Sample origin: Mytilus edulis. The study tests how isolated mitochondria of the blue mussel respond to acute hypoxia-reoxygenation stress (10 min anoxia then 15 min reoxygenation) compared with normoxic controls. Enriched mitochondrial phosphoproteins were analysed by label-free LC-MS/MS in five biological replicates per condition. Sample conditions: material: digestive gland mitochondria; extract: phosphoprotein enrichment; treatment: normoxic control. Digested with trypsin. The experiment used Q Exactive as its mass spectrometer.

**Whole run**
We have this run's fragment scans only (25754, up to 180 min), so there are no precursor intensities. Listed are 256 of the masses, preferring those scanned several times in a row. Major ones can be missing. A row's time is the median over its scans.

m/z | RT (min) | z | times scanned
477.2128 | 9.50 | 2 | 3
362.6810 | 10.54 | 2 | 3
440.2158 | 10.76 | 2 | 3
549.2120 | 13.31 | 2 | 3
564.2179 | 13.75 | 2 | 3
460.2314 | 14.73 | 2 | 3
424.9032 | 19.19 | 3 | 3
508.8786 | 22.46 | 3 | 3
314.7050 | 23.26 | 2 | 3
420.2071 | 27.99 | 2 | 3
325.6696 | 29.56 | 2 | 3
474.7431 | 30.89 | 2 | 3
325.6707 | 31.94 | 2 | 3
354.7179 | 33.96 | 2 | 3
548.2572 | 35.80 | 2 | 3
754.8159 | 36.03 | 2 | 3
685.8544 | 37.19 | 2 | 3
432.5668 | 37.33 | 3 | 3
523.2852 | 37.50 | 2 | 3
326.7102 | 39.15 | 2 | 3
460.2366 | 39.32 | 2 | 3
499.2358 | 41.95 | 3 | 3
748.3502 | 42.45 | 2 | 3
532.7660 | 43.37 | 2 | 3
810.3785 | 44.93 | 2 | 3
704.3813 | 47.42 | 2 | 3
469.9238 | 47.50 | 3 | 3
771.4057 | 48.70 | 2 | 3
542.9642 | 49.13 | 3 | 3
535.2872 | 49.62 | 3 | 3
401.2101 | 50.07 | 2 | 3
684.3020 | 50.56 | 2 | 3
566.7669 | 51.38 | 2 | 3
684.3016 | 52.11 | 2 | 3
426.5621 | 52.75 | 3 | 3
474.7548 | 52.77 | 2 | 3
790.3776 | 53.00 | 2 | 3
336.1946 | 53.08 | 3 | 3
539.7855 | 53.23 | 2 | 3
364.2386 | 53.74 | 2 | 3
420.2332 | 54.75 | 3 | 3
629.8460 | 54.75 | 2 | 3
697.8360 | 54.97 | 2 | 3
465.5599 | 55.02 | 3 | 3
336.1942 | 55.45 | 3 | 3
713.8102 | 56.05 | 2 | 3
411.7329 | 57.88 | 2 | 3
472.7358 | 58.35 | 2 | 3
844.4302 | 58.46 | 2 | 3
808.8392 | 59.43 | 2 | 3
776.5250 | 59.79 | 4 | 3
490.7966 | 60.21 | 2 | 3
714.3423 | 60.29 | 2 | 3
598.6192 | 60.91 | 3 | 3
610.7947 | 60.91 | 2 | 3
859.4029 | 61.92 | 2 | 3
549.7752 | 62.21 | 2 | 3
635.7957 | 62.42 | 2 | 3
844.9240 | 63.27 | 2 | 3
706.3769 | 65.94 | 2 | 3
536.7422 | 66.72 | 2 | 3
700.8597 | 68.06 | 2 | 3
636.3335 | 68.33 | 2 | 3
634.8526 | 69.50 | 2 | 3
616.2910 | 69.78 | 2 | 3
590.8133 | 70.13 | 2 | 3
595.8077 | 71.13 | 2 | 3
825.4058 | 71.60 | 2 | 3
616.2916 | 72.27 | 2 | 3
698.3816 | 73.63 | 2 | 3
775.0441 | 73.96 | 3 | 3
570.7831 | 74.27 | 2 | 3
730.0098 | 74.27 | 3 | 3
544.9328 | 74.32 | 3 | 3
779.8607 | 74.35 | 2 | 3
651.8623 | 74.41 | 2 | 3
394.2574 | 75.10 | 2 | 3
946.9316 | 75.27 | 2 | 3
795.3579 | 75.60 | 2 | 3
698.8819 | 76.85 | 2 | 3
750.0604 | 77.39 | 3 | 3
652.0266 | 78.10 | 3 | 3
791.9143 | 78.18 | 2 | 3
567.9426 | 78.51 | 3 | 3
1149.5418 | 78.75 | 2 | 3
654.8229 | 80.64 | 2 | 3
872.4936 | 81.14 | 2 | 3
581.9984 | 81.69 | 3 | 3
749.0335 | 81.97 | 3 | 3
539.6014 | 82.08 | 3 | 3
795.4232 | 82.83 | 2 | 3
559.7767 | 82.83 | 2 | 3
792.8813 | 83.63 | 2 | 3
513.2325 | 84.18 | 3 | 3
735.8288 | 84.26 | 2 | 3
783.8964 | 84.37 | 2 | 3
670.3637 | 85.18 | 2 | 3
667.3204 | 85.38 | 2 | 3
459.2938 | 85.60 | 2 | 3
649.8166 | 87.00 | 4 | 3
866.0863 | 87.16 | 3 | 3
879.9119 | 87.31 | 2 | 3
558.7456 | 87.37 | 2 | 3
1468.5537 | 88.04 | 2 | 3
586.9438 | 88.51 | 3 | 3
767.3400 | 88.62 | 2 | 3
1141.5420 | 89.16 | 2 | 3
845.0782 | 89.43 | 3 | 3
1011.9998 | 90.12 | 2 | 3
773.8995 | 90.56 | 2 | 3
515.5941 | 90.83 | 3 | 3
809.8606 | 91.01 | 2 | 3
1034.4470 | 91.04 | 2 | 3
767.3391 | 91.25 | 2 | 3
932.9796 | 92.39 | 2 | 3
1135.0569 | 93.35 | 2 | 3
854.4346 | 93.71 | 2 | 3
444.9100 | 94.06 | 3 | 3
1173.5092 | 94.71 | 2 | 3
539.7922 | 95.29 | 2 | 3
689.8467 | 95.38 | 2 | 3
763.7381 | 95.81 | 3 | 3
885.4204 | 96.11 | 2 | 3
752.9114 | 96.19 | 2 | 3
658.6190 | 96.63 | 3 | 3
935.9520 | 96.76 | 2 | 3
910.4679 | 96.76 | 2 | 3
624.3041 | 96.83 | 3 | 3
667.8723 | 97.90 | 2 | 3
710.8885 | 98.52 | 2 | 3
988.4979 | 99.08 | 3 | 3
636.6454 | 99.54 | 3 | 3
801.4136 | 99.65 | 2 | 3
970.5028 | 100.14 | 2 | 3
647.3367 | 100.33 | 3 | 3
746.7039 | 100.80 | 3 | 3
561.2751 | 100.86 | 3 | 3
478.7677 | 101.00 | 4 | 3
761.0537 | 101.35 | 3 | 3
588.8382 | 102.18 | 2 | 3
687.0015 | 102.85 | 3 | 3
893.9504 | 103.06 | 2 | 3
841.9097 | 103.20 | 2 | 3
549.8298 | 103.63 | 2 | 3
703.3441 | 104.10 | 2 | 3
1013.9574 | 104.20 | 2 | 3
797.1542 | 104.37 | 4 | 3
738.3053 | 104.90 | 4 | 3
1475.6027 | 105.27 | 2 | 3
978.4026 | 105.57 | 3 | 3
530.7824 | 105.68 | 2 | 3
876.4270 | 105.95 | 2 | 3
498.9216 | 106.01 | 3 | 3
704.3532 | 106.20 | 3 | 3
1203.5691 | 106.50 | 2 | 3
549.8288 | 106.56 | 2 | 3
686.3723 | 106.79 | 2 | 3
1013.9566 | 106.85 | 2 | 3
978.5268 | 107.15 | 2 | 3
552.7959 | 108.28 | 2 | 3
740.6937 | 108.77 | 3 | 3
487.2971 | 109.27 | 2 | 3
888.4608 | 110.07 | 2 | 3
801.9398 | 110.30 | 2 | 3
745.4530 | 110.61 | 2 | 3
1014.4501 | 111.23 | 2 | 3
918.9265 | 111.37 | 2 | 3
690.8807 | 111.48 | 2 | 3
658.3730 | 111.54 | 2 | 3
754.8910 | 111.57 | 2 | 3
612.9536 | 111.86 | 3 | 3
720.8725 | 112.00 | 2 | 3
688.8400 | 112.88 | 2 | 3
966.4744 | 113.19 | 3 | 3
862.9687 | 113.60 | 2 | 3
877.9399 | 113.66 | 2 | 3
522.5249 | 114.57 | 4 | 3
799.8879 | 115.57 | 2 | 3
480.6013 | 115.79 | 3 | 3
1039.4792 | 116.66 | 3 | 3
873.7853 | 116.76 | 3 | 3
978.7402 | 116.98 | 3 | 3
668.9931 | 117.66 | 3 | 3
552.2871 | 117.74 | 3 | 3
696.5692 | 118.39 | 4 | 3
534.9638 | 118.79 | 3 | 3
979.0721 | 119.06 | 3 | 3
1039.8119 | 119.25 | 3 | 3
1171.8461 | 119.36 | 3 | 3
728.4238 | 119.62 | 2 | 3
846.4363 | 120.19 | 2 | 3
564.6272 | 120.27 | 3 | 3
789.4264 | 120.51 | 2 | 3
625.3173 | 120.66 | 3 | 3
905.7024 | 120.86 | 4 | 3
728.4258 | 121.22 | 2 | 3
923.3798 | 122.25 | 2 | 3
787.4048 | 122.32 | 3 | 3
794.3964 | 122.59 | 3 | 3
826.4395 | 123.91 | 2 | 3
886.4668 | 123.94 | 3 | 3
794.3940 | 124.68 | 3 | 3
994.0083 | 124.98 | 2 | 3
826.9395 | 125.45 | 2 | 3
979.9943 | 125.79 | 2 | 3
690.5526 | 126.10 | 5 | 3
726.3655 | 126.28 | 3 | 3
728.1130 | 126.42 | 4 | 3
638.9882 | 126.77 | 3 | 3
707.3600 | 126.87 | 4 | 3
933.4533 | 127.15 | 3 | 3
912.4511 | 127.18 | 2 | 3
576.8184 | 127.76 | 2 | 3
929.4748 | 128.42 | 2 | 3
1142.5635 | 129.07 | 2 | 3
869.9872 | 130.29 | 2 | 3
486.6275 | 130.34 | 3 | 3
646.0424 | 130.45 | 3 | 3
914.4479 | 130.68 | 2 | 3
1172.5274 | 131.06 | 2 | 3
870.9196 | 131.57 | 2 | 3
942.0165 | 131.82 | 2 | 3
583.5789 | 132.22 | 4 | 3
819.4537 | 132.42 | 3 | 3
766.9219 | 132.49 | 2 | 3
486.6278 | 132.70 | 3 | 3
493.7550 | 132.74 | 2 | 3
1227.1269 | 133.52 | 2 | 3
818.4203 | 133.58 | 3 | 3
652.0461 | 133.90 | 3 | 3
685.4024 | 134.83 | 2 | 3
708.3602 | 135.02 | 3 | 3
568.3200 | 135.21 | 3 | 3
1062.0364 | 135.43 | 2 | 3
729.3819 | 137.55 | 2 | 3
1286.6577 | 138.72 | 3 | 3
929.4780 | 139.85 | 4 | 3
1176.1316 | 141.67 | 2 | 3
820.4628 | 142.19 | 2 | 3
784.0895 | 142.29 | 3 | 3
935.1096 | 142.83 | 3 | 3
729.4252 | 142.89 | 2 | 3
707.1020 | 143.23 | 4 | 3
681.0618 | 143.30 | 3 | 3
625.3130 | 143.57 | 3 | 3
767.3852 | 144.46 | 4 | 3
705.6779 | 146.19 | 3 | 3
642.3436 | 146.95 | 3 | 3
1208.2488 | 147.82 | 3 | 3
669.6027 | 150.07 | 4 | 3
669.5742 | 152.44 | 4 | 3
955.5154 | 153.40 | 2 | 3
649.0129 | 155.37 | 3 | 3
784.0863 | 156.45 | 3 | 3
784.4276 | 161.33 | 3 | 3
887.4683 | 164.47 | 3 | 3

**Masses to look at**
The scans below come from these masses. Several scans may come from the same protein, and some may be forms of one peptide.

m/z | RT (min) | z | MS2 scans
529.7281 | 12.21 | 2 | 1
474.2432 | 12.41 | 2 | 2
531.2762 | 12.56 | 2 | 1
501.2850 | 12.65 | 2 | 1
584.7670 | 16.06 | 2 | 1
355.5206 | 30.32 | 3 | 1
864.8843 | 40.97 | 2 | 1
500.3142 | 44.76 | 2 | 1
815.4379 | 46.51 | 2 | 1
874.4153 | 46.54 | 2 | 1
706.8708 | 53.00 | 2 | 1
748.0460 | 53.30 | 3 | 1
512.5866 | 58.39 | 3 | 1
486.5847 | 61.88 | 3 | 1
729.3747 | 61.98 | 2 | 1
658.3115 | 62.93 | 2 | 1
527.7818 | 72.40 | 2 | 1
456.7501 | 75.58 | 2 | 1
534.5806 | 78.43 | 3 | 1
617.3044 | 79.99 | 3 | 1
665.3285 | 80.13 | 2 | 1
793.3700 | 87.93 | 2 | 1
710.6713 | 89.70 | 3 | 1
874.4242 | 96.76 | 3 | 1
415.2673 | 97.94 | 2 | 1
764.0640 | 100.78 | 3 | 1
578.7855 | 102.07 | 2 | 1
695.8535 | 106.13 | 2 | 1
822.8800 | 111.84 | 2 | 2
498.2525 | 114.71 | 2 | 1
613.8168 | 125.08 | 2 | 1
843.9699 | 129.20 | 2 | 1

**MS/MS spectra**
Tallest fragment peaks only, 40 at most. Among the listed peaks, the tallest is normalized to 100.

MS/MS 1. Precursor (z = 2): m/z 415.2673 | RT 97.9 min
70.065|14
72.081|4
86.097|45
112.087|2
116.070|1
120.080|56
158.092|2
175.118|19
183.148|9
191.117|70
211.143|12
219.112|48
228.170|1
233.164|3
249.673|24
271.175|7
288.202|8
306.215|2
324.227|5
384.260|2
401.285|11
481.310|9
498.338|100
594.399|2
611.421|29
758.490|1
Suggested sequence: AFLPLIR [fair]; alternatively AFLPLLR [speculative]
The sequence fits with Ile and with Leu.
Protein: E1.1.1.30 (MEDL_7977, A0A8S3QE46)
Assigned peaks for the leading candidate:
- 70.065: imm P
- 86.097: imm L/I
- 112.087: imm R-NH3
- 120.080: imm F
- 158.092: y1-NH3
- 175.118: y1
- 183.148: internal LP-CO
- 191.117: a2
- 211.143: internal LP
- 219.112: b2
- 249.673: y4++
- 271.175: y2-NH3
- 288.202: y2
- 306.215: y5++
- 324.227: internal LPL
- 384.260: y3-NH3
- 401.285: y3
- 481.310: y4-NH3
- 498.338: y4
- 594.399: y5-NH3
- 611.421: y5
- 758.490: y6

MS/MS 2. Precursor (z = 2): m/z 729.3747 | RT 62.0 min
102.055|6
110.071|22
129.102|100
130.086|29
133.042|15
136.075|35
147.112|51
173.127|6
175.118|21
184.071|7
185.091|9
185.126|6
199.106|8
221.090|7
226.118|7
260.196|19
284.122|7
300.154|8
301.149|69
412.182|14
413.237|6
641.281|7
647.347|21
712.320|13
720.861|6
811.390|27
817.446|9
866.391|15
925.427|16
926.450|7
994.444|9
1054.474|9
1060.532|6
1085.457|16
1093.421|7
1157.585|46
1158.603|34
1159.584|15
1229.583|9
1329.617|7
Suggested sequence: KGDPNEAVNC(cam)LLK [firm]
Protein: NAPA (MEDL_7155, A0A8S3Q9Q9)
Assigned peaks:
- 102.055: imm E
- 129.102: y1-H2O
- 130.086: y1-NH3
- 133.042: imm C(cam)
- 147.112: y1
- 260.196: y2
- 284.122: b3-NH3
- 300.154: internal EAV
- 301.149: b3
- 412.182: internal PNEA
- 641.281: b6
- 647.347: y5
- 712.320: b7
- 720.861: precursor-NH3++
- 811.390: b8
- 817.446: y7
- 925.427: b9
- 1060.532: y9
- 1085.457: b10
- 1157.585: y10
- 1329.617: y12

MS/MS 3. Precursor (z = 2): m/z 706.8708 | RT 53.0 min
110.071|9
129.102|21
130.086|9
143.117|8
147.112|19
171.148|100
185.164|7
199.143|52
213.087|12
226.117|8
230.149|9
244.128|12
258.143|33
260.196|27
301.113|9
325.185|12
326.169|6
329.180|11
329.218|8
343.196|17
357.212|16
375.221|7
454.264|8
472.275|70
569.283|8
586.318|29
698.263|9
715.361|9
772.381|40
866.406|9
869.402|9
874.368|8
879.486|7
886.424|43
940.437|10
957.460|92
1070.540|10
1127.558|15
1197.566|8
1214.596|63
Suggested sequence: VVSGIANGENPDLK [firm]
Protein: NCAM (MEDL_9544, A0A8S3QLI7)
Assigned peaks:
- 129.102: y1-H2O
- 130.086: y1-NH3
- 147.112: y1
- 171.148: a2
- 199.143: b2
- 213.087: internal PD
- 226.117: internal VSG-H2O
- 244.128: internal VSG
- 258.143: internal SGI
- 260.196: y2
- 301.113: internal NGE
- 325.185: b4-H2O
- 326.169: internal PDL
- 329.180: internal SGIA
- 343.196: b4
- 357.212: y3-H2O
- 375.221: y3
- 454.264: y4-H2O
- 472.275: y4
- 586.318: y5
- 715.361: y6
- 772.381: y7
- 869.402: y8-NH3
- 886.424: y8
- 940.437: y9-NH3
- 957.460: y9
- 1070.540: y10
- 1127.558: y11
- 1197.566: y12-NH3
- 1214.596: y12

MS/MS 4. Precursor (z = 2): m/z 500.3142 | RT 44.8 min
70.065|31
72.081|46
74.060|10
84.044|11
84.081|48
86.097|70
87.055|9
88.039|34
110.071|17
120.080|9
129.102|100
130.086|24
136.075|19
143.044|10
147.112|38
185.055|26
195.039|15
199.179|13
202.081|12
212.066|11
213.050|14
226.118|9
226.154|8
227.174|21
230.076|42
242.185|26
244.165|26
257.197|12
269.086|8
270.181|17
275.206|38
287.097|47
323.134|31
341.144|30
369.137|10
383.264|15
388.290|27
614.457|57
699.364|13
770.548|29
Suggested sequence: DNGVLIIKK [firm]
Protein: NCAM (MEDL_9544, A0A8S3QLI7)
Assigned peaks:
- 72.081: imm V
- 84.081: imm K-NH3
- 86.097: imm L/I
- 87.055: imm N
- 88.039: a1
- 129.102: y1-H2O
- 130.086: y1-NH3
- 147.112: y1
- 199.179: internal LI-CO
- 202.081: a2
- 212.066: b2-H2O
- 213.050: b2-NH3
- 227.174: internal LI
- 230.076: b2
- 242.185: internal IK
- 257.197: y2-H2O
- 269.086: b3-H2O
- 270.181: internal GVL
- 275.206: y2
- 287.097: b3
- 369.137: b4-NH3
- 383.264: internal GVLI
- 388.290: y3
- 614.457: y5
- 770.548: y7

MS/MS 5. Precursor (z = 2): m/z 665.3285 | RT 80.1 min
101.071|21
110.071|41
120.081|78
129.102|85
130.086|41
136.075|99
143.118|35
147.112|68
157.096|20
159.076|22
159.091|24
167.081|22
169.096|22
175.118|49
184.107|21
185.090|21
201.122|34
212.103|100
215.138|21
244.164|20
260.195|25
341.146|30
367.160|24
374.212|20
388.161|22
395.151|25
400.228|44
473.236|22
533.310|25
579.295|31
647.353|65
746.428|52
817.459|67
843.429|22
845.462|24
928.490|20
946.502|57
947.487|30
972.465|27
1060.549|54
Relative to scan 2, the neutral mass is about 128.09 Da lighter. Recurring here: scan 2's y1, y2, y5, y7 and y9.
Suggested sequence: GDPNEAVNC(cam)LLK [firm]
Protein: NAPA (MEDL_7155, A0A8S3Q9Q9)
Assigned peaks:
- 129.102: y1-H2O
- 130.086: y1-NH3
- 147.112: y1
- 260.195: y2
- 341.146: internal PNE
- 388.161: internal NC(cam)L
- 533.310: y4
- 579.295: y10++
- 647.353: y5
- 746.428: y6
- 817.459: y7
- 928.490: y8-H2O
- 946.502: y8
- 1060.549: y9

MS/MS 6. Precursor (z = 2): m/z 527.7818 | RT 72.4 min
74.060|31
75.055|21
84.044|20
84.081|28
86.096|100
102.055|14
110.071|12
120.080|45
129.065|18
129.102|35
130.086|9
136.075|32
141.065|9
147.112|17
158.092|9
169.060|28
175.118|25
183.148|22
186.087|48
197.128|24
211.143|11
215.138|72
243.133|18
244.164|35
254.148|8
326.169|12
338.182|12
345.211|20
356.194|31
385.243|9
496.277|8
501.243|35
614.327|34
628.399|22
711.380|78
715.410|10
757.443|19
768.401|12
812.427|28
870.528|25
Suggested sequence: EITPLYYR [firm]
Protein: Uncharacterized protein (MEDL_41249, A0A8S3TGR2)
Assigned peaks:
- 74.060: imm T
- 84.044: imm E-H2O
- 86.096: imm L/I
- 102.055: a1
- 136.075: imm Y
- 158.092: y1-NH3
- 175.118: y1
- 183.148: internal PL-CO
- 211.143: internal PL
- 215.138: a2
- 243.133: b2
- 326.169: b3-H2O
- 338.182: y2
- 356.194: y5++
- 501.243: y3
- 614.327: y4
- 711.380: y5
- 812.427: y6

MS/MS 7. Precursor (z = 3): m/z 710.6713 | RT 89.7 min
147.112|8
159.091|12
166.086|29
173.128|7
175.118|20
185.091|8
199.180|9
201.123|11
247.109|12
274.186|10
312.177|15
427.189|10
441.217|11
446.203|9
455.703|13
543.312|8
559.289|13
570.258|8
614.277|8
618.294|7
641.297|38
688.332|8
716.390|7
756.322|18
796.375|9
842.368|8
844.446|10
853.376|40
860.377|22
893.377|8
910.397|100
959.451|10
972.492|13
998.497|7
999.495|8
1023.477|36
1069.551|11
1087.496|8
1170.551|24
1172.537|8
Suggested sequence: unknown

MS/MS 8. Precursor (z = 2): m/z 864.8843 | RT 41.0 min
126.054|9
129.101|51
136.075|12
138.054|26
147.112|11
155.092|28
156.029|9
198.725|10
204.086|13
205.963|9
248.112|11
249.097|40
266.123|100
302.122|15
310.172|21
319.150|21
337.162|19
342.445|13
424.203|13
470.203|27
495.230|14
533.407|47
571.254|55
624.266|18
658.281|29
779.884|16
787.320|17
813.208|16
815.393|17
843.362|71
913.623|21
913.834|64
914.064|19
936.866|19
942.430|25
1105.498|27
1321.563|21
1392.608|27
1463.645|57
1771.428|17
Suggested sequence: HQAASEYVNASTC(cam)YK [firm]
Protein: NAPA (MEDL_7155, A0A8S3Q9Q9)
Assigned peaks:
- 129.101: y1-H2O
- 136.075: imm Y
- 147.112: y1
- 248.112: b2-H2O
- 249.097: b2-NH3
- 266.123: b2
- 310.172: y2
- 319.150: b3-H2O
- 337.162: b3
- 470.203: y3
- 495.230: b5
- 571.254: y4
- 624.266: b6
- 658.281: y5
- 787.320: b7
- 843.362: y7
- 942.430: y8
- 1105.498: y9
- 1321.563: y11
- 1392.608: y12
- 1463.645: y13

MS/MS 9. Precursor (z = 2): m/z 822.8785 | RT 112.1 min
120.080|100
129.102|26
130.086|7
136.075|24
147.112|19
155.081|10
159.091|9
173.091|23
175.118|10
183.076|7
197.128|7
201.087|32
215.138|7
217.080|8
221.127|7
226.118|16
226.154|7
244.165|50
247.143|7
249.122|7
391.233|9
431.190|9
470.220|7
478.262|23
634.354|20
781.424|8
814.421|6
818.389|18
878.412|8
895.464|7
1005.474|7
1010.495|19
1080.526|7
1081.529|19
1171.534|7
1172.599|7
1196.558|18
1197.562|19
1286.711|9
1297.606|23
Suggested sequence: EAFTDADNFGVSFPK [firm]
Protein: Phospholipid scramblase (MEDL_26942, A0A8S3S7P0)
Assigned peaks:
- 120.080: imm F
- 129.102: y1-H2O
- 130.086: y1-NH3
- 147.112: y1
- 173.091: a2
- 183.076: b2-H2O
- 201.087: b2
- 217.080: internal TD
- 221.127: internal FT-CO
- 226.154: y2-H2O
- 244.165: y2
- 249.122: internal FT
- 391.233: y3
- 431.190: b4-H2O
- 478.262: y4
- 634.354: y6
- 781.424: y7
- 895.464: y8
- 1010.495: y9
- 1081.529: y10
- 1196.558: y11
- 1197.562: y11 isotope
- 1297.606: y12

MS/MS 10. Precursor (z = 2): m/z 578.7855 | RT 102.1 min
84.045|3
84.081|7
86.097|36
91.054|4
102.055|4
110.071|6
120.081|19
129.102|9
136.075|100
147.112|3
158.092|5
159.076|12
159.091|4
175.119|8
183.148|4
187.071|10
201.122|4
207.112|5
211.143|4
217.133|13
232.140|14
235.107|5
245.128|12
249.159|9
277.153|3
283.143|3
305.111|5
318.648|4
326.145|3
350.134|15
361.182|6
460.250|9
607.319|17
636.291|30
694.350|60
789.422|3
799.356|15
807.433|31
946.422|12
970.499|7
Suggested sequence: DAYLSFVEGR [firm]
Protein: Mitochondrial inner membrane protease ATP23 (MEDL_23764, A0A8S3RN14)
Assigned peaks:
- 84.045: imm E-H2O
- 86.097: imm L/I
- 102.055: imm E
- 120.081: imm F
- 136.075: imm Y
- 158.092: y1-NH3
- 159.076: a2
- 175.119: y1
- 187.071: b2
- 201.122: internal LS
- 207.112: internal AY-CO
- 232.140: y2
- 235.107: internal AY
- 249.159: internal YL-CO
- 277.153: internal YL
- 350.134: b3
- 361.182: y3
- 460.250: y4
- 607.319: y5
- 694.350: y6
- 789.422: y7-H2O
- 807.433: y7
- 970.499: y8

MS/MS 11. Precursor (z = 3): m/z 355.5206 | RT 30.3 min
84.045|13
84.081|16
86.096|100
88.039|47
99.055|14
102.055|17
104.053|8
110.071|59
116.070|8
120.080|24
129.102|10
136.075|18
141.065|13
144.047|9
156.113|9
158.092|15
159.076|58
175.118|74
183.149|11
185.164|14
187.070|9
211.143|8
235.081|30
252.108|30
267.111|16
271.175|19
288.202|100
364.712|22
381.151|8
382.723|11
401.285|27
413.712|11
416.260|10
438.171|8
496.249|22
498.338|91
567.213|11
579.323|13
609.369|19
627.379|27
Suggested sequence: DANHEPILR [firm]
Protein: Phospholipid scramblase (MEDL_26942, A0A8S3S7P0)
Assigned peaks:
- 84.045: imm E-H2O
- 86.096: imm L/I
- 88.039: a1
- 102.055: imm E
- 110.071: imm H
- 158.092: y1-NH3
- 159.076: a2
- 175.118: y1
- 183.149: internal PI-CO
- 187.070: b2
- 211.143: internal PI
- 252.108: internal NH
- 271.175: y2-NH3
- 288.202: y2
- 381.151: internal NHE
- 382.723: y6++
- 401.285: y3
- 438.171: b4
- 498.338: y4
- 567.213: b5
- 609.369: y5-H2O
- 627.379: y5

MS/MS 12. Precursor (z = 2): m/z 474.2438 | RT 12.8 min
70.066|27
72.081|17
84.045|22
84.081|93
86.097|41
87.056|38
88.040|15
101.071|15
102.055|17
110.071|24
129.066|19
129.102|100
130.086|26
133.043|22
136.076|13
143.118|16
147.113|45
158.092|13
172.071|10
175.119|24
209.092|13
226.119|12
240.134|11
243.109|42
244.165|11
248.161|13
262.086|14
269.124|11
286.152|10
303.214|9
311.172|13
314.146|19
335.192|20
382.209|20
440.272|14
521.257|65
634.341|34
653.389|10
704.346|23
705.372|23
Suggested sequence: AGNAIGESTK [firm]
Protein: NCAM (MEDL_9544, A0A8S3QLI7)
Assigned peaks:
- 84.045: imm E-H2O
- 84.081: imm K-NH3
- 86.097: imm L/I
- 87.056: imm N
- 101.071: a2
- 102.055: imm E
- 129.066: b2
- 129.102: y1-H2O
- 130.086: y1-NH3
- 147.113: y1
- 243.109: b3
- 248.161: y2
- 286.152: a4
- 314.146: b4
- 335.192: y3
- 521.257: y5
- 634.341: y6
- 705.372: y7

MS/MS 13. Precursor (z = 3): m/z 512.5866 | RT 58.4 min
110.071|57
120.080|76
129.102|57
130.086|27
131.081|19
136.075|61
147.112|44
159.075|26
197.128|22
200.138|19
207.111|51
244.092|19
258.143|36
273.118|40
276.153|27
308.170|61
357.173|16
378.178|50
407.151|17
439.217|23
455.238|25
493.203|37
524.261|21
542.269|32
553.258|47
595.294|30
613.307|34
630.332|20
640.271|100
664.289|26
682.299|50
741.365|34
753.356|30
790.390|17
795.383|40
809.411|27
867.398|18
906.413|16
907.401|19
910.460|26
Suggested sequence: VAHFSAQLENYEK [firm]
Protein: NAPA (MEDL_7155, A0A8S3Q9Q9)
Assigned peaks:
- 110.071: imm H
- 120.080: imm F
- 129.102: y1-H2O
- 130.086: y1-NH3
- 131.081: internal SA-CO
- 136.075: imm Y
- 147.112: y1
- 159.075: internal SA
- 244.092: internal EN
- 258.143: y2-H2O
- 276.153: y2
- 308.170: b3
- 357.173: internal LEN
- 407.151: internal ENY
- 439.217: y3
- 455.238: b4
- 524.261: b5-H2O
- 542.269: b5
- 553.258: y4
- 595.294: b6-H2O
- 613.307: b6
- 664.289: y5-H2O
- 682.299: y5
- 741.365: b7
- 795.383: y6
- 906.413: y7-NH3

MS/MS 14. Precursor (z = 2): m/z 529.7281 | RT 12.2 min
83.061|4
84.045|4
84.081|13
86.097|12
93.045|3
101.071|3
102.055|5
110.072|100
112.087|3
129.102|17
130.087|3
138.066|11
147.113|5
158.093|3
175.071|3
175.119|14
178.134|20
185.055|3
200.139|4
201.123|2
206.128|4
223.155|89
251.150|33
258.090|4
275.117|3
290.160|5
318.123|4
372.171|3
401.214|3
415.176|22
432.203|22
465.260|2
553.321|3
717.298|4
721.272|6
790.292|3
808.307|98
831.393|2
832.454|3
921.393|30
Suggested sequence: HISC(cam)EPC(cam)R [firm]
Protein: Mitochondrial inner membrane protease ATP23 (MEDL_23764, A0A8S3RN14)
Assigned peaks:
- 84.045: imm E-H2O
- 86.097: imm L/I
- 102.055: imm E
- 110.072: imm H
- 112.087: imm R-NH3
- 158.093: y1-NH3
- 175.119: y1
- 201.123: internal IS
- 223.155: a2
- 251.150: b2
- 258.090: internal PC(cam)
- 318.123: y2-NH3
- 415.176: y3-NH3
- 432.203: y3
- 721.272: y5
- 790.292: y6-H2O
- 808.307: y6
- 921.393: y7

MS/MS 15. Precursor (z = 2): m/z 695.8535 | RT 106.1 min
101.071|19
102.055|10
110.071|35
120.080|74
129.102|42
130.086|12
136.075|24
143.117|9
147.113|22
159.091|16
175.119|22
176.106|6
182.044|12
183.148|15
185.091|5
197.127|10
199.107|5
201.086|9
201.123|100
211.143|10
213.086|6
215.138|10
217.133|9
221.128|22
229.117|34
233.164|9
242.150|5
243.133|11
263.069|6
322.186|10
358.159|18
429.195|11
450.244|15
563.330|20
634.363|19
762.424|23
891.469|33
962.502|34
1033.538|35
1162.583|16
Suggested sequence: DIEAAEQALQFR [firm]
Protein: LCT (MEDL_24479, A0A8S3RVX4)
Assigned peaks:
- 101.071: imm Q
- 102.055: imm E
- 120.080: imm F
- 175.119: y1
- 201.086: internal EA
- 201.123: a2
- 215.138: internal IE-CO
- 229.117: b2
- 242.150: internal LQ
- 243.133: internal IE
- 322.186: y2
- 358.159: b3
- 429.195: b4
- 450.244: y3
- 563.330: y4
- 634.363: y5
- 762.424: y6
- 891.469: y7
- 962.502: y8
- 1033.538: y9
- 1162.583: y10

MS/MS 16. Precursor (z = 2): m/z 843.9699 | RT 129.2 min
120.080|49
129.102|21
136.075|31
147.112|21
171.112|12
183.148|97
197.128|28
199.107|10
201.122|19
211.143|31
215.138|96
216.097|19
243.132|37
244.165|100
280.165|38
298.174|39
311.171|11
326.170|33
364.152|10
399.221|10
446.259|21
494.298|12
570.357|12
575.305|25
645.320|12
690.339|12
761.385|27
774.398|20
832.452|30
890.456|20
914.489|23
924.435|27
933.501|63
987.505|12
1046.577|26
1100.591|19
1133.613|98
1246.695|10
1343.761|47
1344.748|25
Suggested sequence: E(me)VTPISITFDVNIPK [good]
Protein: NCAM (MEDL_9544, A0A8S3QLI7)
Assigned peaks:
- 120.080: imm F
- 129.102: y1-H2O
- 147.112: y1
- 171.112: internal TP-CO
- 183.148: internal PI-CO
- 199.107: internal TP
- 201.122: internal VT
- 211.143: internal PI
- 215.138: a2
- 243.132: b2
- 244.165: y2
- 280.165: internal VTP-H2O
- 298.174: internal VTP
- 326.170: b3-H2O
- 399.221: internal TPIS
- 570.357: y5
- 832.452: y7
- 933.501: y8
- 1046.577: y9
- 1133.613: y10
- 1246.695: y11

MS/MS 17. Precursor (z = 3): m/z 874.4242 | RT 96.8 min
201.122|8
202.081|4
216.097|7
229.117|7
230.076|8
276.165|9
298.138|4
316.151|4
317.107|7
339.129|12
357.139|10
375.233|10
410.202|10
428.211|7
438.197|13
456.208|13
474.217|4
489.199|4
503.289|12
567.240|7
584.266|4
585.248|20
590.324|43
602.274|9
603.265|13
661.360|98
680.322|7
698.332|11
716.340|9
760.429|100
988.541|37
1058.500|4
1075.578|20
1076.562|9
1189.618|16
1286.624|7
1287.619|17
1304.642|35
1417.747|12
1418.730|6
Suggested sequence: EGTSVEITDGSQIDNSDIVASQVTR [firm]
Protein: NCAM (MEDL_9544, A0A8S3QLI7)
Assigned peaks:
- 201.122: internal VT
- 202.081: internal NS
- 216.097: internal SQ
- 229.117: internal VE
- 230.076: internal DN
- 276.165: y2
- 298.138: internal SVE-H2O
- 316.151: internal SVE
- 317.107: internal DNS
- 357.139: b4-H2O
- 375.233: y3
- 456.208: b5-H2O
- 474.217: b5
- 503.289: y4
- 585.248: b6-H2O
- 590.324: y5
- 603.265: b6
- 661.360: y6
- 698.332: b7-H2O
- 716.340: b7
- 760.429: y7
- 988.541: y9
- 1075.578: y10
- 1189.618: y11
- 1286.624: y12-H2O
- 1287.619: y12-NH3
- 1304.642: y12

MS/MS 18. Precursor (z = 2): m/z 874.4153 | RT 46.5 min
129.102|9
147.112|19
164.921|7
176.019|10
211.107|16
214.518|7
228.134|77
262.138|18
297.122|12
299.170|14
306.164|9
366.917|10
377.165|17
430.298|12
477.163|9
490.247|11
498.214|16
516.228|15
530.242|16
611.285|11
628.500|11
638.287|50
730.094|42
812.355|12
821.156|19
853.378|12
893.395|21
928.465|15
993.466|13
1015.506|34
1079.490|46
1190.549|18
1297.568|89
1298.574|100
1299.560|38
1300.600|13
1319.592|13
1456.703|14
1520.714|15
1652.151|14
Suggested sequence: VQANQQSVQQM(ox)IDDK [firm]
Protein: 2-hydroxyacyl-CoA lyase 1 (MEDL_29154, A0A8S3S7V4)
Assigned peaks:
- 129.102: y1-H2O
- 147.112: y1
- 211.107: b2-NH3
- 228.134: b2
- 262.138: y2
- 299.170: b3
- 377.165: y3
- 490.247: y4
- 893.395: y7
- 928.465: y8-CH4SO
- 1015.506: y9-CH4SO
- 1079.490: y9
- 1456.703: y13-CH4SO

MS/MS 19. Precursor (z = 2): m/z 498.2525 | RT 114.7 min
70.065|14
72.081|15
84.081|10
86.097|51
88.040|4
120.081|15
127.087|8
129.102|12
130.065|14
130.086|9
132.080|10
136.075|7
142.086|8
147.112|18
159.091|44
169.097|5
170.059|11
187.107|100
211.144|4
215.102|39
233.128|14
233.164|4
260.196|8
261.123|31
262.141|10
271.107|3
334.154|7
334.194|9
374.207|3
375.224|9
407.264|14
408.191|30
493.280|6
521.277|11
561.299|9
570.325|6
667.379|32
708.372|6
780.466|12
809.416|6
Suggested sequence: WTFWLDK [firm]
Protein: Eukaryotic translation initiation factor 4E type 3-A,Eukaryotic translation initiation factor 4E type 3,Eukaryotic translation initiation factor 4E type 3-B (MEDL_7321, A0A8S3Q9E3)
Assigned peaks:
- 84.081: imm K-NH3
- 86.097: imm L/I
- 88.040: imm D
- 120.081: imm F
- 129.102: y1-H2O
- 130.086: y1-NH3
- 147.112: y1
- 159.091: imm W
- 262.141: y2
- 375.224: y3
- 561.299: y4
- 708.372: y5
- 809.416: y6
Looks chimeric with: DVLPYFLK/2 at m/z 497.78, with b2 215.102, y2 260.196, y3 407.264, y4 570.325, y5 667.379, y6 780.466

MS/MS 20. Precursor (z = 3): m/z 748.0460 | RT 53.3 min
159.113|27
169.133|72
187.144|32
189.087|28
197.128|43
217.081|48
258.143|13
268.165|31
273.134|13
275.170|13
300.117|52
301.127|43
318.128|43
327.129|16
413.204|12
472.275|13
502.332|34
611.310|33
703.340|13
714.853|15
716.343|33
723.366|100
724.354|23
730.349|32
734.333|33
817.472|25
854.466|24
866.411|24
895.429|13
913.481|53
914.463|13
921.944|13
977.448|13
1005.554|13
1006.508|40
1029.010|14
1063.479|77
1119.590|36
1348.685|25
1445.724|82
Suggested sequence: SVPVATGNAPGGDNSTSEVLNKK [good]
Protein: non-specific serine/threonine protein kinase (MEDL_48758, A0A8S3TXY1)
Assigned peaks:
- 159.113: a2
- 268.165: internal PVA
- 300.117: internal TSE-H2O
- 318.128: internal TSE
- 327.129: internal PGGD
- 502.332: y4
- 714.853: y14-NH3++
- 723.366: y14++
- 817.472: y7
- 921.944: y19-NH3++
- 1005.554: y9
- 1119.590: y10
- 1348.685: y13
- 1445.724: y14

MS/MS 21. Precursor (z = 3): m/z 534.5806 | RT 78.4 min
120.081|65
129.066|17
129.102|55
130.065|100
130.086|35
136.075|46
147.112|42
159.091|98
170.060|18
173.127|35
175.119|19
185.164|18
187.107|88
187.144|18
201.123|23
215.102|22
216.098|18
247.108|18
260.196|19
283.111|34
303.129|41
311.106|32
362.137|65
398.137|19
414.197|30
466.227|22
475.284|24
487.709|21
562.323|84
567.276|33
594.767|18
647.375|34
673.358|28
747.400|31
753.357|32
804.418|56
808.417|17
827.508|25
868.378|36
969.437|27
Suggested sequence: DVM(ox)YSWGGQSTNIK [firm]
Protein: NCAM (MEDL_9544, A0A8S3QLI7)
Assigned peaks:
- 129.102: y1-H2O
- 130.086: y1-NH3
- 136.075: imm Y
- 147.112: y1
- 159.091: imm W
- 187.107: a2
- 215.102: b2
- 216.098: internal QS
- 260.196: y2
- 283.111: internal M(ox)Y-CO
- 303.129: internal STN
- 311.106: internal M(ox)Y
- 362.137: b3
- 398.137: internal M(ox)YS
- 475.284: y4
- 562.323: y5
- 747.400: y7
- 804.418: y8

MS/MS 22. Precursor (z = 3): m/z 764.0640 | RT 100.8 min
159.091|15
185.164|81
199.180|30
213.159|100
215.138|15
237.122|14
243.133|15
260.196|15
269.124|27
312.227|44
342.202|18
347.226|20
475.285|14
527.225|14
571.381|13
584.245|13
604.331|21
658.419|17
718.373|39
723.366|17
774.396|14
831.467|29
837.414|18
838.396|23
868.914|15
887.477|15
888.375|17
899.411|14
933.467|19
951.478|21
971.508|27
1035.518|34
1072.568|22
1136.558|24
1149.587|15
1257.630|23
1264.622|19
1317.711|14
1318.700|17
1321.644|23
Suggested sequence: VIVIEPGNFGGATGM(ox)LNEQSLK [firm]
Protein: E1.1.1.30 (MEDL_7977, A0A8S3QE46)
Assigned peaks:
- 185.164: a2
- 213.159: b2
- 215.138: internal IE-CO
- 243.133: internal IE
- 260.196: y2
- 269.124: internal PGN
- 312.227: b3
- 342.202: internal VIE
- 347.226: y3
- 475.285: y4
- 604.331: y5
- 718.373: y6
- 831.467: y7
- 868.914: y17++
- 971.508: y9-CH4SO
- 1035.518: y9
- 1136.558: y10
- 1264.622: y12
- 1321.644: y13

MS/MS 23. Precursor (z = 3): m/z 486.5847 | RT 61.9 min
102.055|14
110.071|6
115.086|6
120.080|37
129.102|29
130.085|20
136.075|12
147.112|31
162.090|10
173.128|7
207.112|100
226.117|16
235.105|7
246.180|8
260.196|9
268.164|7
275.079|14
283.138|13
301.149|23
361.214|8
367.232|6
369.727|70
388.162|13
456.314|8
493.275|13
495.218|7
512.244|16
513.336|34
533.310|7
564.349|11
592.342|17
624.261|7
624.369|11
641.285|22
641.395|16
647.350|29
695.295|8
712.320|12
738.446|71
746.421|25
Same neutral mass as scan 2, in a different charge state and at about the same time. Recurring here: that scan's b3, b6, b7, y1, y2 and y5.
Suggested sequence: KGDPNEAVNC(cam)LLK [firm]
Protein: NAPA (MEDL_7155, A0A8S3Q9Q9)
Assigned peaks:
- 102.055: imm E
- 129.102: y1-H2O
- 130.085: y1-NH3
- 147.112: y1
- 260.196: y2
- 283.138: b3-H2O
- 301.149: b3
- 388.162: internal NC(cam)L
- 495.218: b5-NH3
- 512.244: b5
- 533.310: y4
- 624.261: b6-NH3
- 641.285: b6
- 647.350: y5
- 695.295: b7-NH3
- 712.320: b7
- 746.421: y6

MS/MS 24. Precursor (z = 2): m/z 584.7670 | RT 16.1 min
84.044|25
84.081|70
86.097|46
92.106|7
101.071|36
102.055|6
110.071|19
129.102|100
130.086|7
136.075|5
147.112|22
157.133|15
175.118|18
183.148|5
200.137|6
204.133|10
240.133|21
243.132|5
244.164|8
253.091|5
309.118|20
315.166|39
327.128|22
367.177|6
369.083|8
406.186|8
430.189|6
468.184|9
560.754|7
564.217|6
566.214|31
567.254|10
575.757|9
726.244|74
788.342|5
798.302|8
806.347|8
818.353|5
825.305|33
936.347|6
Suggested sequence: not identified

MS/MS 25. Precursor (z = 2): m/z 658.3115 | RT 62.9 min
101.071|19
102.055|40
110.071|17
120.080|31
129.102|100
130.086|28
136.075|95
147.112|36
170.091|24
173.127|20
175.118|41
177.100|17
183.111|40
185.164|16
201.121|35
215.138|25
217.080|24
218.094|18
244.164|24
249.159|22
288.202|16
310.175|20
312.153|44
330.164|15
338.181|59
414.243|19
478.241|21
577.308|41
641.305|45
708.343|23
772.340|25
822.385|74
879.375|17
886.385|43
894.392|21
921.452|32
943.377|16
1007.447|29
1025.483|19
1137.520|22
Suggested sequence: ISEVNMYGM(ox)VR as its M+1 isotope [firm]
Protein: E1.1.1.30 (MEDL_7977, A0A8S3QE46)
Assigned peaks:
- 102.055: imm E
- 136.075: imm Y
- 173.127: a2
- 175.118: y1
- 183.111: b2-H2O
- 201.121: b2
- 312.153: b3-H2O
- 330.164: b3
- 414.243: y4-CH4SO
- 478.241: y4
- 577.308: y5-CH4SO
- 641.305: y5
- 708.343: y6-CH4SO
- 772.340: y6
- 822.385: y7-CH4SO
- 886.385: y7
- 894.392: b8
- 921.452: y8-CH4SO
- 1137.520: y10-CH4SO

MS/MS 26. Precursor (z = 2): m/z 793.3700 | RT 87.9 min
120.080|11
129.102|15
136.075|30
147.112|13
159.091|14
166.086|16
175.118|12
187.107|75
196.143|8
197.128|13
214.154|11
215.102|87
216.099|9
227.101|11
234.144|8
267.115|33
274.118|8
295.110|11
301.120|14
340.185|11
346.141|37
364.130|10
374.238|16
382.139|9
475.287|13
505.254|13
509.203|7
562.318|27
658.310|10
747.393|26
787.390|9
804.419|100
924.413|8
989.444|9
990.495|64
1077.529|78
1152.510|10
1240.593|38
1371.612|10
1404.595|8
Compared with scan 21, this peptide measures about 15.99 Da lighter. Recurring here: that scan's b2, y1, y4, y5, y7 and y8. Moved by the same mass: that scan's b3 to 346.141.
Suggested sequence: DVMYSWGGQSTNIK [firm]
Protein: NCAM (MEDL_9544, A0A8S3QLI7)
Assigned peaks:
- 129.102: y1-H2O
- 136.075: imm Y
- 147.112: y1
- 159.091: imm W
- 187.107: a2
- 215.102: b2
- 216.099: internal QS
- 267.115: internal MY-CO
- 274.118: internal SW
- 295.110: internal MY
- 346.141: b3
- 364.130: internal MYS-H2O
- 374.238: y3
- 382.139: internal MYS
- 475.287: y4
- 509.203: b4
- 562.318: y5
- 747.393: y7
- 787.390: y8-NH3
- 804.419: y8
- 990.495: y9
- 1077.529: y10
- 1240.593: y11

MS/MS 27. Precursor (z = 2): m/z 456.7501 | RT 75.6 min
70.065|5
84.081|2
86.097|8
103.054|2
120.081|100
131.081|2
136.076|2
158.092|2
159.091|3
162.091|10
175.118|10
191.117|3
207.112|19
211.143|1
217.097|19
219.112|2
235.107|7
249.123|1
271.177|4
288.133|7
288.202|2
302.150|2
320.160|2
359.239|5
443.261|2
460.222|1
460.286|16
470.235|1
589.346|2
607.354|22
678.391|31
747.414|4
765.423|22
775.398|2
Suggested sequence: FSAFTALR [firm]
Protein: 60S ribosomal protein L13 (MEDL_4024, A0A8S3PX76)
Assigned peaks:
- 86.097: imm L/I
- 120.081: imm F
- 158.092: y1-NH3
- 175.118: y1
- 191.117: internal AF-CO
- 207.112: a2
- 217.097: b2-H2O
- 219.112: internal AF
- 235.107: b2
- 249.123: internal FT
- 271.177: y2-NH3
- 288.133: b3-H2O
- 288.202: y2
- 302.150: internal AFT-H2O
- 320.160: internal AFT
- 359.239: y3
- 443.261: y4-NH3
- 460.286: y4
- 589.346: y5-H2O
- 607.354: y5
- 678.391: y6
- 747.414: y7-H2O
- 765.423: y7

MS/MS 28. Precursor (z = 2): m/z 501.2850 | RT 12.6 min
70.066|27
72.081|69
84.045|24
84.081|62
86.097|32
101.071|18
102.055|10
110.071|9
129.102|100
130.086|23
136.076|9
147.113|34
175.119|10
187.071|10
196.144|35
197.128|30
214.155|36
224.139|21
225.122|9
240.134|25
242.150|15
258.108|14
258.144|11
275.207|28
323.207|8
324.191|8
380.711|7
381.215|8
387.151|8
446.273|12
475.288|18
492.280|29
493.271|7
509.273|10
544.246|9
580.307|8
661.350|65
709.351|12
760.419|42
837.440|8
Suggested sequence: QLVGEAEKK [firm]
Protein: NAPA (MEDL_7155, A0A8S3Q9Q9)
Assigned peaks:
- 72.081: imm V
- 84.045: imm E-H2O
- 84.081: imm K-NH3
- 86.097: imm L/I
- 101.071: a1
- 102.055: imm E
- 129.102: y1-H2O
- 130.086: y1-NH3
- 147.113: y1
- 187.071: internal GE
- 214.155: a2
- 224.139: b2-H2O
- 225.122: b2-NH3
- 240.134: internal EK-H2O
- 242.150: b2
- 258.108: internal GEA
- 258.144: internal EK
- 275.207: y2
- 323.207: b3-H2O
- 324.191: b3-NH3
- 380.711: y7++
- 381.215: b4-NH3
- 387.151: internal GEAE
- 475.288: y4
- 492.280: precursor-H2O++
- 509.273: b5-H2O
- 580.307: b6-H2O
- 661.350: y6
- 709.351: b7-H2O
- 760.419: y7
- 837.440: b8-H2O

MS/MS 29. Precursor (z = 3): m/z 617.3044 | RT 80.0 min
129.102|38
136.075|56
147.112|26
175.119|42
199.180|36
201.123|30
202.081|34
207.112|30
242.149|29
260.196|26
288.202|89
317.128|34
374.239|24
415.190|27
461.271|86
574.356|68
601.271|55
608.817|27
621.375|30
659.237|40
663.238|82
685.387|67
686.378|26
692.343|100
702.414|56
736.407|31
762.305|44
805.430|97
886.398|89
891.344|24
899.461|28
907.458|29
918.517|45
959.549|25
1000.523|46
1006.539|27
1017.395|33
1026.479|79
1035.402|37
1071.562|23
Suggested sequence: DDRM(ox)EVEGSLQISNLK [firm]
Protein: NCAM (MEDL_9544, A0A8S3QLI7)
Assigned peaks:
- 129.102: y1-H2O
- 147.112: y1
- 260.196: y2
- 374.239: y3
- 461.271: y4
- 574.356: y5
- 663.238: b5
- 685.387: y6-NH3
- 702.414: y6
- 762.305: b6
- 891.344: b7
- 959.549: y9
- 1017.395: b9-H2O
- 1035.402: b9
- 1071.562: y10-NH3
Looks chimeric with: QGMILGQGAFGR/2 at m/z 617.82, with y1 175.119, b3 317.128, y7 692.343, y8 805.430, y9 918.517

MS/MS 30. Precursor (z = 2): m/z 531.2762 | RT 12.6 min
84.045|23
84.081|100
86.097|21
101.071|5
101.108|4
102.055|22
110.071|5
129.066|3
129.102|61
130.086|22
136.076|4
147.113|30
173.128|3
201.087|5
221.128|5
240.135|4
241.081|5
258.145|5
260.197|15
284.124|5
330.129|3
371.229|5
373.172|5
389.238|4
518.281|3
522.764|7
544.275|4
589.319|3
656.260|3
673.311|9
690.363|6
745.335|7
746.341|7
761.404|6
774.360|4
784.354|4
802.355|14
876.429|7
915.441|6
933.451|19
Suggested sequence: KGDATAEEIK [firm]
Protein: 60S ribosomal protein L13 (MEDL_4024, A0A8S3PX76)
Assigned peaks:
- 84.045: imm E-H2O
- 84.081: imm K-NH3
- 86.097: imm L/I
- 101.108: a1
- 102.055: imm E
- 129.102: y1-H2O
- 130.086: y1-NH3
- 147.113: y1
- 201.087: internal AE
- 260.197: y2
- 284.124: b3-NH3
- 330.129: internal AEE
- 371.229: y3-H2O
- 373.172: internal ATAE
- 389.238: y3
- 518.281: y4
- 522.764: precursor-NH3++
- 544.275: b6
- 589.319: y5
- 673.311: b7
- 690.363: y6
- 761.404: y7
- 774.360: a8
- 784.354: b8-H2O
- 802.355: b8
- 876.429: y8
- 915.441: b9
- 933.451: y9

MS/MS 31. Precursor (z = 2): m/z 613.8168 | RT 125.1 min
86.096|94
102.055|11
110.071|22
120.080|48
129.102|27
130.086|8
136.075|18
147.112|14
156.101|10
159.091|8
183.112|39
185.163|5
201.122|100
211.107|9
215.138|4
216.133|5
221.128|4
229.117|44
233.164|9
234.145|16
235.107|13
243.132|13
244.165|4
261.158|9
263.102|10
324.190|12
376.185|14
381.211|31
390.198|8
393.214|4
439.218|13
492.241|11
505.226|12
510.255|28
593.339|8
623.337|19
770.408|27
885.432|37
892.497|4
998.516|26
Suggested sequence: EVLDFIEFSK [firm]
Protein: EXOC1 (MEDL_20366, A0A8S3RHU5)
Assigned peaks:
- 86.096: imm L/I
- 102.055: a1
- 120.080: imm F
- 129.102: y1-H2O
- 130.086: y1-NH3
- 147.112: y1
- 201.122: a2
- 211.107: b2-H2O
- 215.138: internal IE-CO
- 216.133: y2-H2O
- 229.117: b2
- 233.164: internal FI-CO
- 234.145: y2
- 235.107: internal FS
- 243.132: internal IE
- 261.158: internal FI
- 263.102: internal DF
- 324.190: b3-H2O
- 376.185: internal LDF
- 381.211: y3
- 390.198: internal FIE
- 439.218: b4-H2O
- 492.241: y4-H2O
- 505.226: internal DFIE
- 510.255: y4
- 623.337: y5
- 770.408: y6
- 885.432: y7
- 998.516: y8

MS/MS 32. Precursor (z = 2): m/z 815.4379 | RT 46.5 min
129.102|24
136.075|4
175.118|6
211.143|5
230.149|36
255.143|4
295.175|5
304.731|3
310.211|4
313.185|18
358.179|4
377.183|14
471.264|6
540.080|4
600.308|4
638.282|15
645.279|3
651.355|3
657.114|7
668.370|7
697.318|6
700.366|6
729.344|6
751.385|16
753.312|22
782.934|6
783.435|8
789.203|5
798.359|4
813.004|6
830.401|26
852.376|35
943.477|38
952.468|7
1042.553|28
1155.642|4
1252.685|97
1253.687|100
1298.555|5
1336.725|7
Suggested sequence: TKM(ox)PLVITEEQAPR as its M+1 isotope [firm]
Protein: NCAM (MEDL_9544, A0A8S3QLI7)
Assigned peaks:
- 175.118: y1
- 211.143: internal PL
- 230.149: b2
- 255.143: y2-NH3
- 310.211: internal PLV
- 313.185: b3-CH4SO
- 358.179: internal M(ox)PL
- 377.183: b3
- 471.264: y4
- 600.308: y5
- 668.370: b6-H2O
- 700.366: y12++
- 729.344: y6
- 782.934: precursor-CH4SO++
- 783.435: precursor-CH4SO++ isotope
- 830.401: y7
- 943.477: y8
- 1042.553: y9
- 1155.642: y10
- 1252.685: y11
- 1253.687: y11 isotope

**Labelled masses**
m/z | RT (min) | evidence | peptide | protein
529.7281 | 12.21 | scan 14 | HISC(cam)EPC(cam)R | Mitochondrial inner membrane protease ATP23 (A0A8S3RN14)
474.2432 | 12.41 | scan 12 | AGNAIGESTK | NCAM (A0A8S3QLI7)
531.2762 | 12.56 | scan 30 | KGDATAEEIK | 60S ribosomal protein L13 (A0A8S3PX76)
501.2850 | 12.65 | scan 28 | QLVGEAEKK | NAPA (A0A8S3Q9Q9)
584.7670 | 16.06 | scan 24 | unknown | -
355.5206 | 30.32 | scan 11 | DANHEPILR | Phospholipid scramblase (A0A8S3S7P0)
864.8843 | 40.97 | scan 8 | HQAASEYVNASTC(cam)YK | NAPA (A0A8S3Q9Q9)
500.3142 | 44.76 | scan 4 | DNGVLIIKK | NCAM (A0A8S3QLI7)
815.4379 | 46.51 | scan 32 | TKM(ox)PLVITEEQAPR as its M+1 isotope | NCAM (A0A8S3QLI7)
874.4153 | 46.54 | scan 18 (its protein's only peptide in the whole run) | VQANQQSVQQM(ox)IDDK | 2-hydroxyacyl-CoA lyase 1 (A0A8S3S7V4) (rests on one peptide)
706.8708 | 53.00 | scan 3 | VVSGIANGENPDLK | NCAM (A0A8S3QLI7)
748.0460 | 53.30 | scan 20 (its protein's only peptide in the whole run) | SVPVATGNAPGGDNSTSEVLNKK | non-specific serine/threonine protein kinase (A0A8S3TXY1) (rests on one peptide)
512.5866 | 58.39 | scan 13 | VAHFSAQLENYEK | NAPA (A0A8S3Q9Q9)
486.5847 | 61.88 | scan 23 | KGDPNEAVNC(cam)LLK | NAPA (A0A8S3Q9Q9)
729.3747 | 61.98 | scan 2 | KGDPNEAVNC(cam)LLK | NAPA (A0A8S3Q9Q9)
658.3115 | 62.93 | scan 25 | ISEVNMYGM(ox)VR as its M+1 isotope | E1.1.1.30 (A0A8S3QE46)
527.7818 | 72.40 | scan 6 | EITPLYYR | Uncharacterized protein (A0A8S3TGR2)
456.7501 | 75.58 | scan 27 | FSAFTALR | 60S ribosomal protein L13 (A0A8S3PX76)
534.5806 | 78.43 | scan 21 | DVM(ox)YSWGGQSTNIK | NCAM (A0A8S3QLI7)
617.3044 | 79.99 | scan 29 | DDRM(ox)EVEGSLQISNLK | NCAM (A0A8S3QLI7)
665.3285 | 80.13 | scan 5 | GDPNEAVNC(cam)LLK | NAPA (A0A8S3Q9Q9)
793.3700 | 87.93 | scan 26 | DVMYSWGGQSTNIK | NCAM (A0A8S3QLI7)
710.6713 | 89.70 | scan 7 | unknown | -
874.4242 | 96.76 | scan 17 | EGTSVEITDGSQIDNSDIVASQVTR | NCAM (A0A8S3QLI7)
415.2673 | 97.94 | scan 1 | AFLPLIR (I or L uncertain) | E1.1.1.30 (A0A8S3QE46)
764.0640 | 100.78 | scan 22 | VIVIEPGNFGGATGM(ox)LNEQSLK | E1.1.1.30 (A0A8S3QE46)
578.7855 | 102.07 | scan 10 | DAYLSFVEGR | Mitochondrial inner membrane protease ATP23 (A0A8S3RN14)
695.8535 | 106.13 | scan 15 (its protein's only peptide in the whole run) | DIEAAEQALQFR | LCT (A0A8S3RVX4) (rests on one peptide)
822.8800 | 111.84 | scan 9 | EAFTDADNFGVSFPK | Phospholipid scramblase (A0A8S3S7P0)
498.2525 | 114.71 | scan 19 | WTFWLDK | Eukaryotic translation initiation factor 4E type 3-A,Eukaryotic translation initiation factor 4E type 3,Eukaryotic translation initiation factor 4E type 3-B (A0A8S3Q9E3)
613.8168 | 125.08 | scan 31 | EVLDFIEFSK | EXOC1 (A0A8S3RHU5)
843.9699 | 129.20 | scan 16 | E(me)VTPISITFDVNIPK | NCAM (A0A8S3QLI7)

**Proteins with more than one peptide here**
- Scans 1, 22 and 25: 3 peptides of E1.1.1.30 (MEDL_7977, A0A8S3QE46). These scans cover residues 122-132, 136-142 and 191-212 of its 317 residues.
- Scans 2, 5, 8, 13, 23 and 28: 5 peptides of NAPA (MEDL_7155, A0A8S3Q9Q9). These scans cover residues 7-15, 74-101 and 163-175 of its 288 residues.
- Scans 3, 4, 12, 16, 17, 21, 26, 29 and 32: 8 peptides of NCAM (MEDL_9544, A0A8S3QLI7). These scans cover residues 37-50, 109-122, 256-264, 331-371, 409-422, 485-494 and 513-527 of its 566 residues.
- Scans 9 and 11: 2 peptides of Phospholipid scramblase (MEDL_26942, A0A8S3S7P0). These scans cover residues 238-246 and 289-303 of its 334 residues.
- Scans 10 and 14: 2 peptides of Mitochondrial inner membrane protease ATP23 (MEDL_23764, A0A8S3RN14). These scans cover residues 107-114 and 252-261 of its 270 residues.
- Scans 27 and 30: 2 peptides of 60S ribosomal protein L13 (MEDL_4024, A0A8S3PX76). These scans cover residues 129-138 and 169-176 of its 205 residues.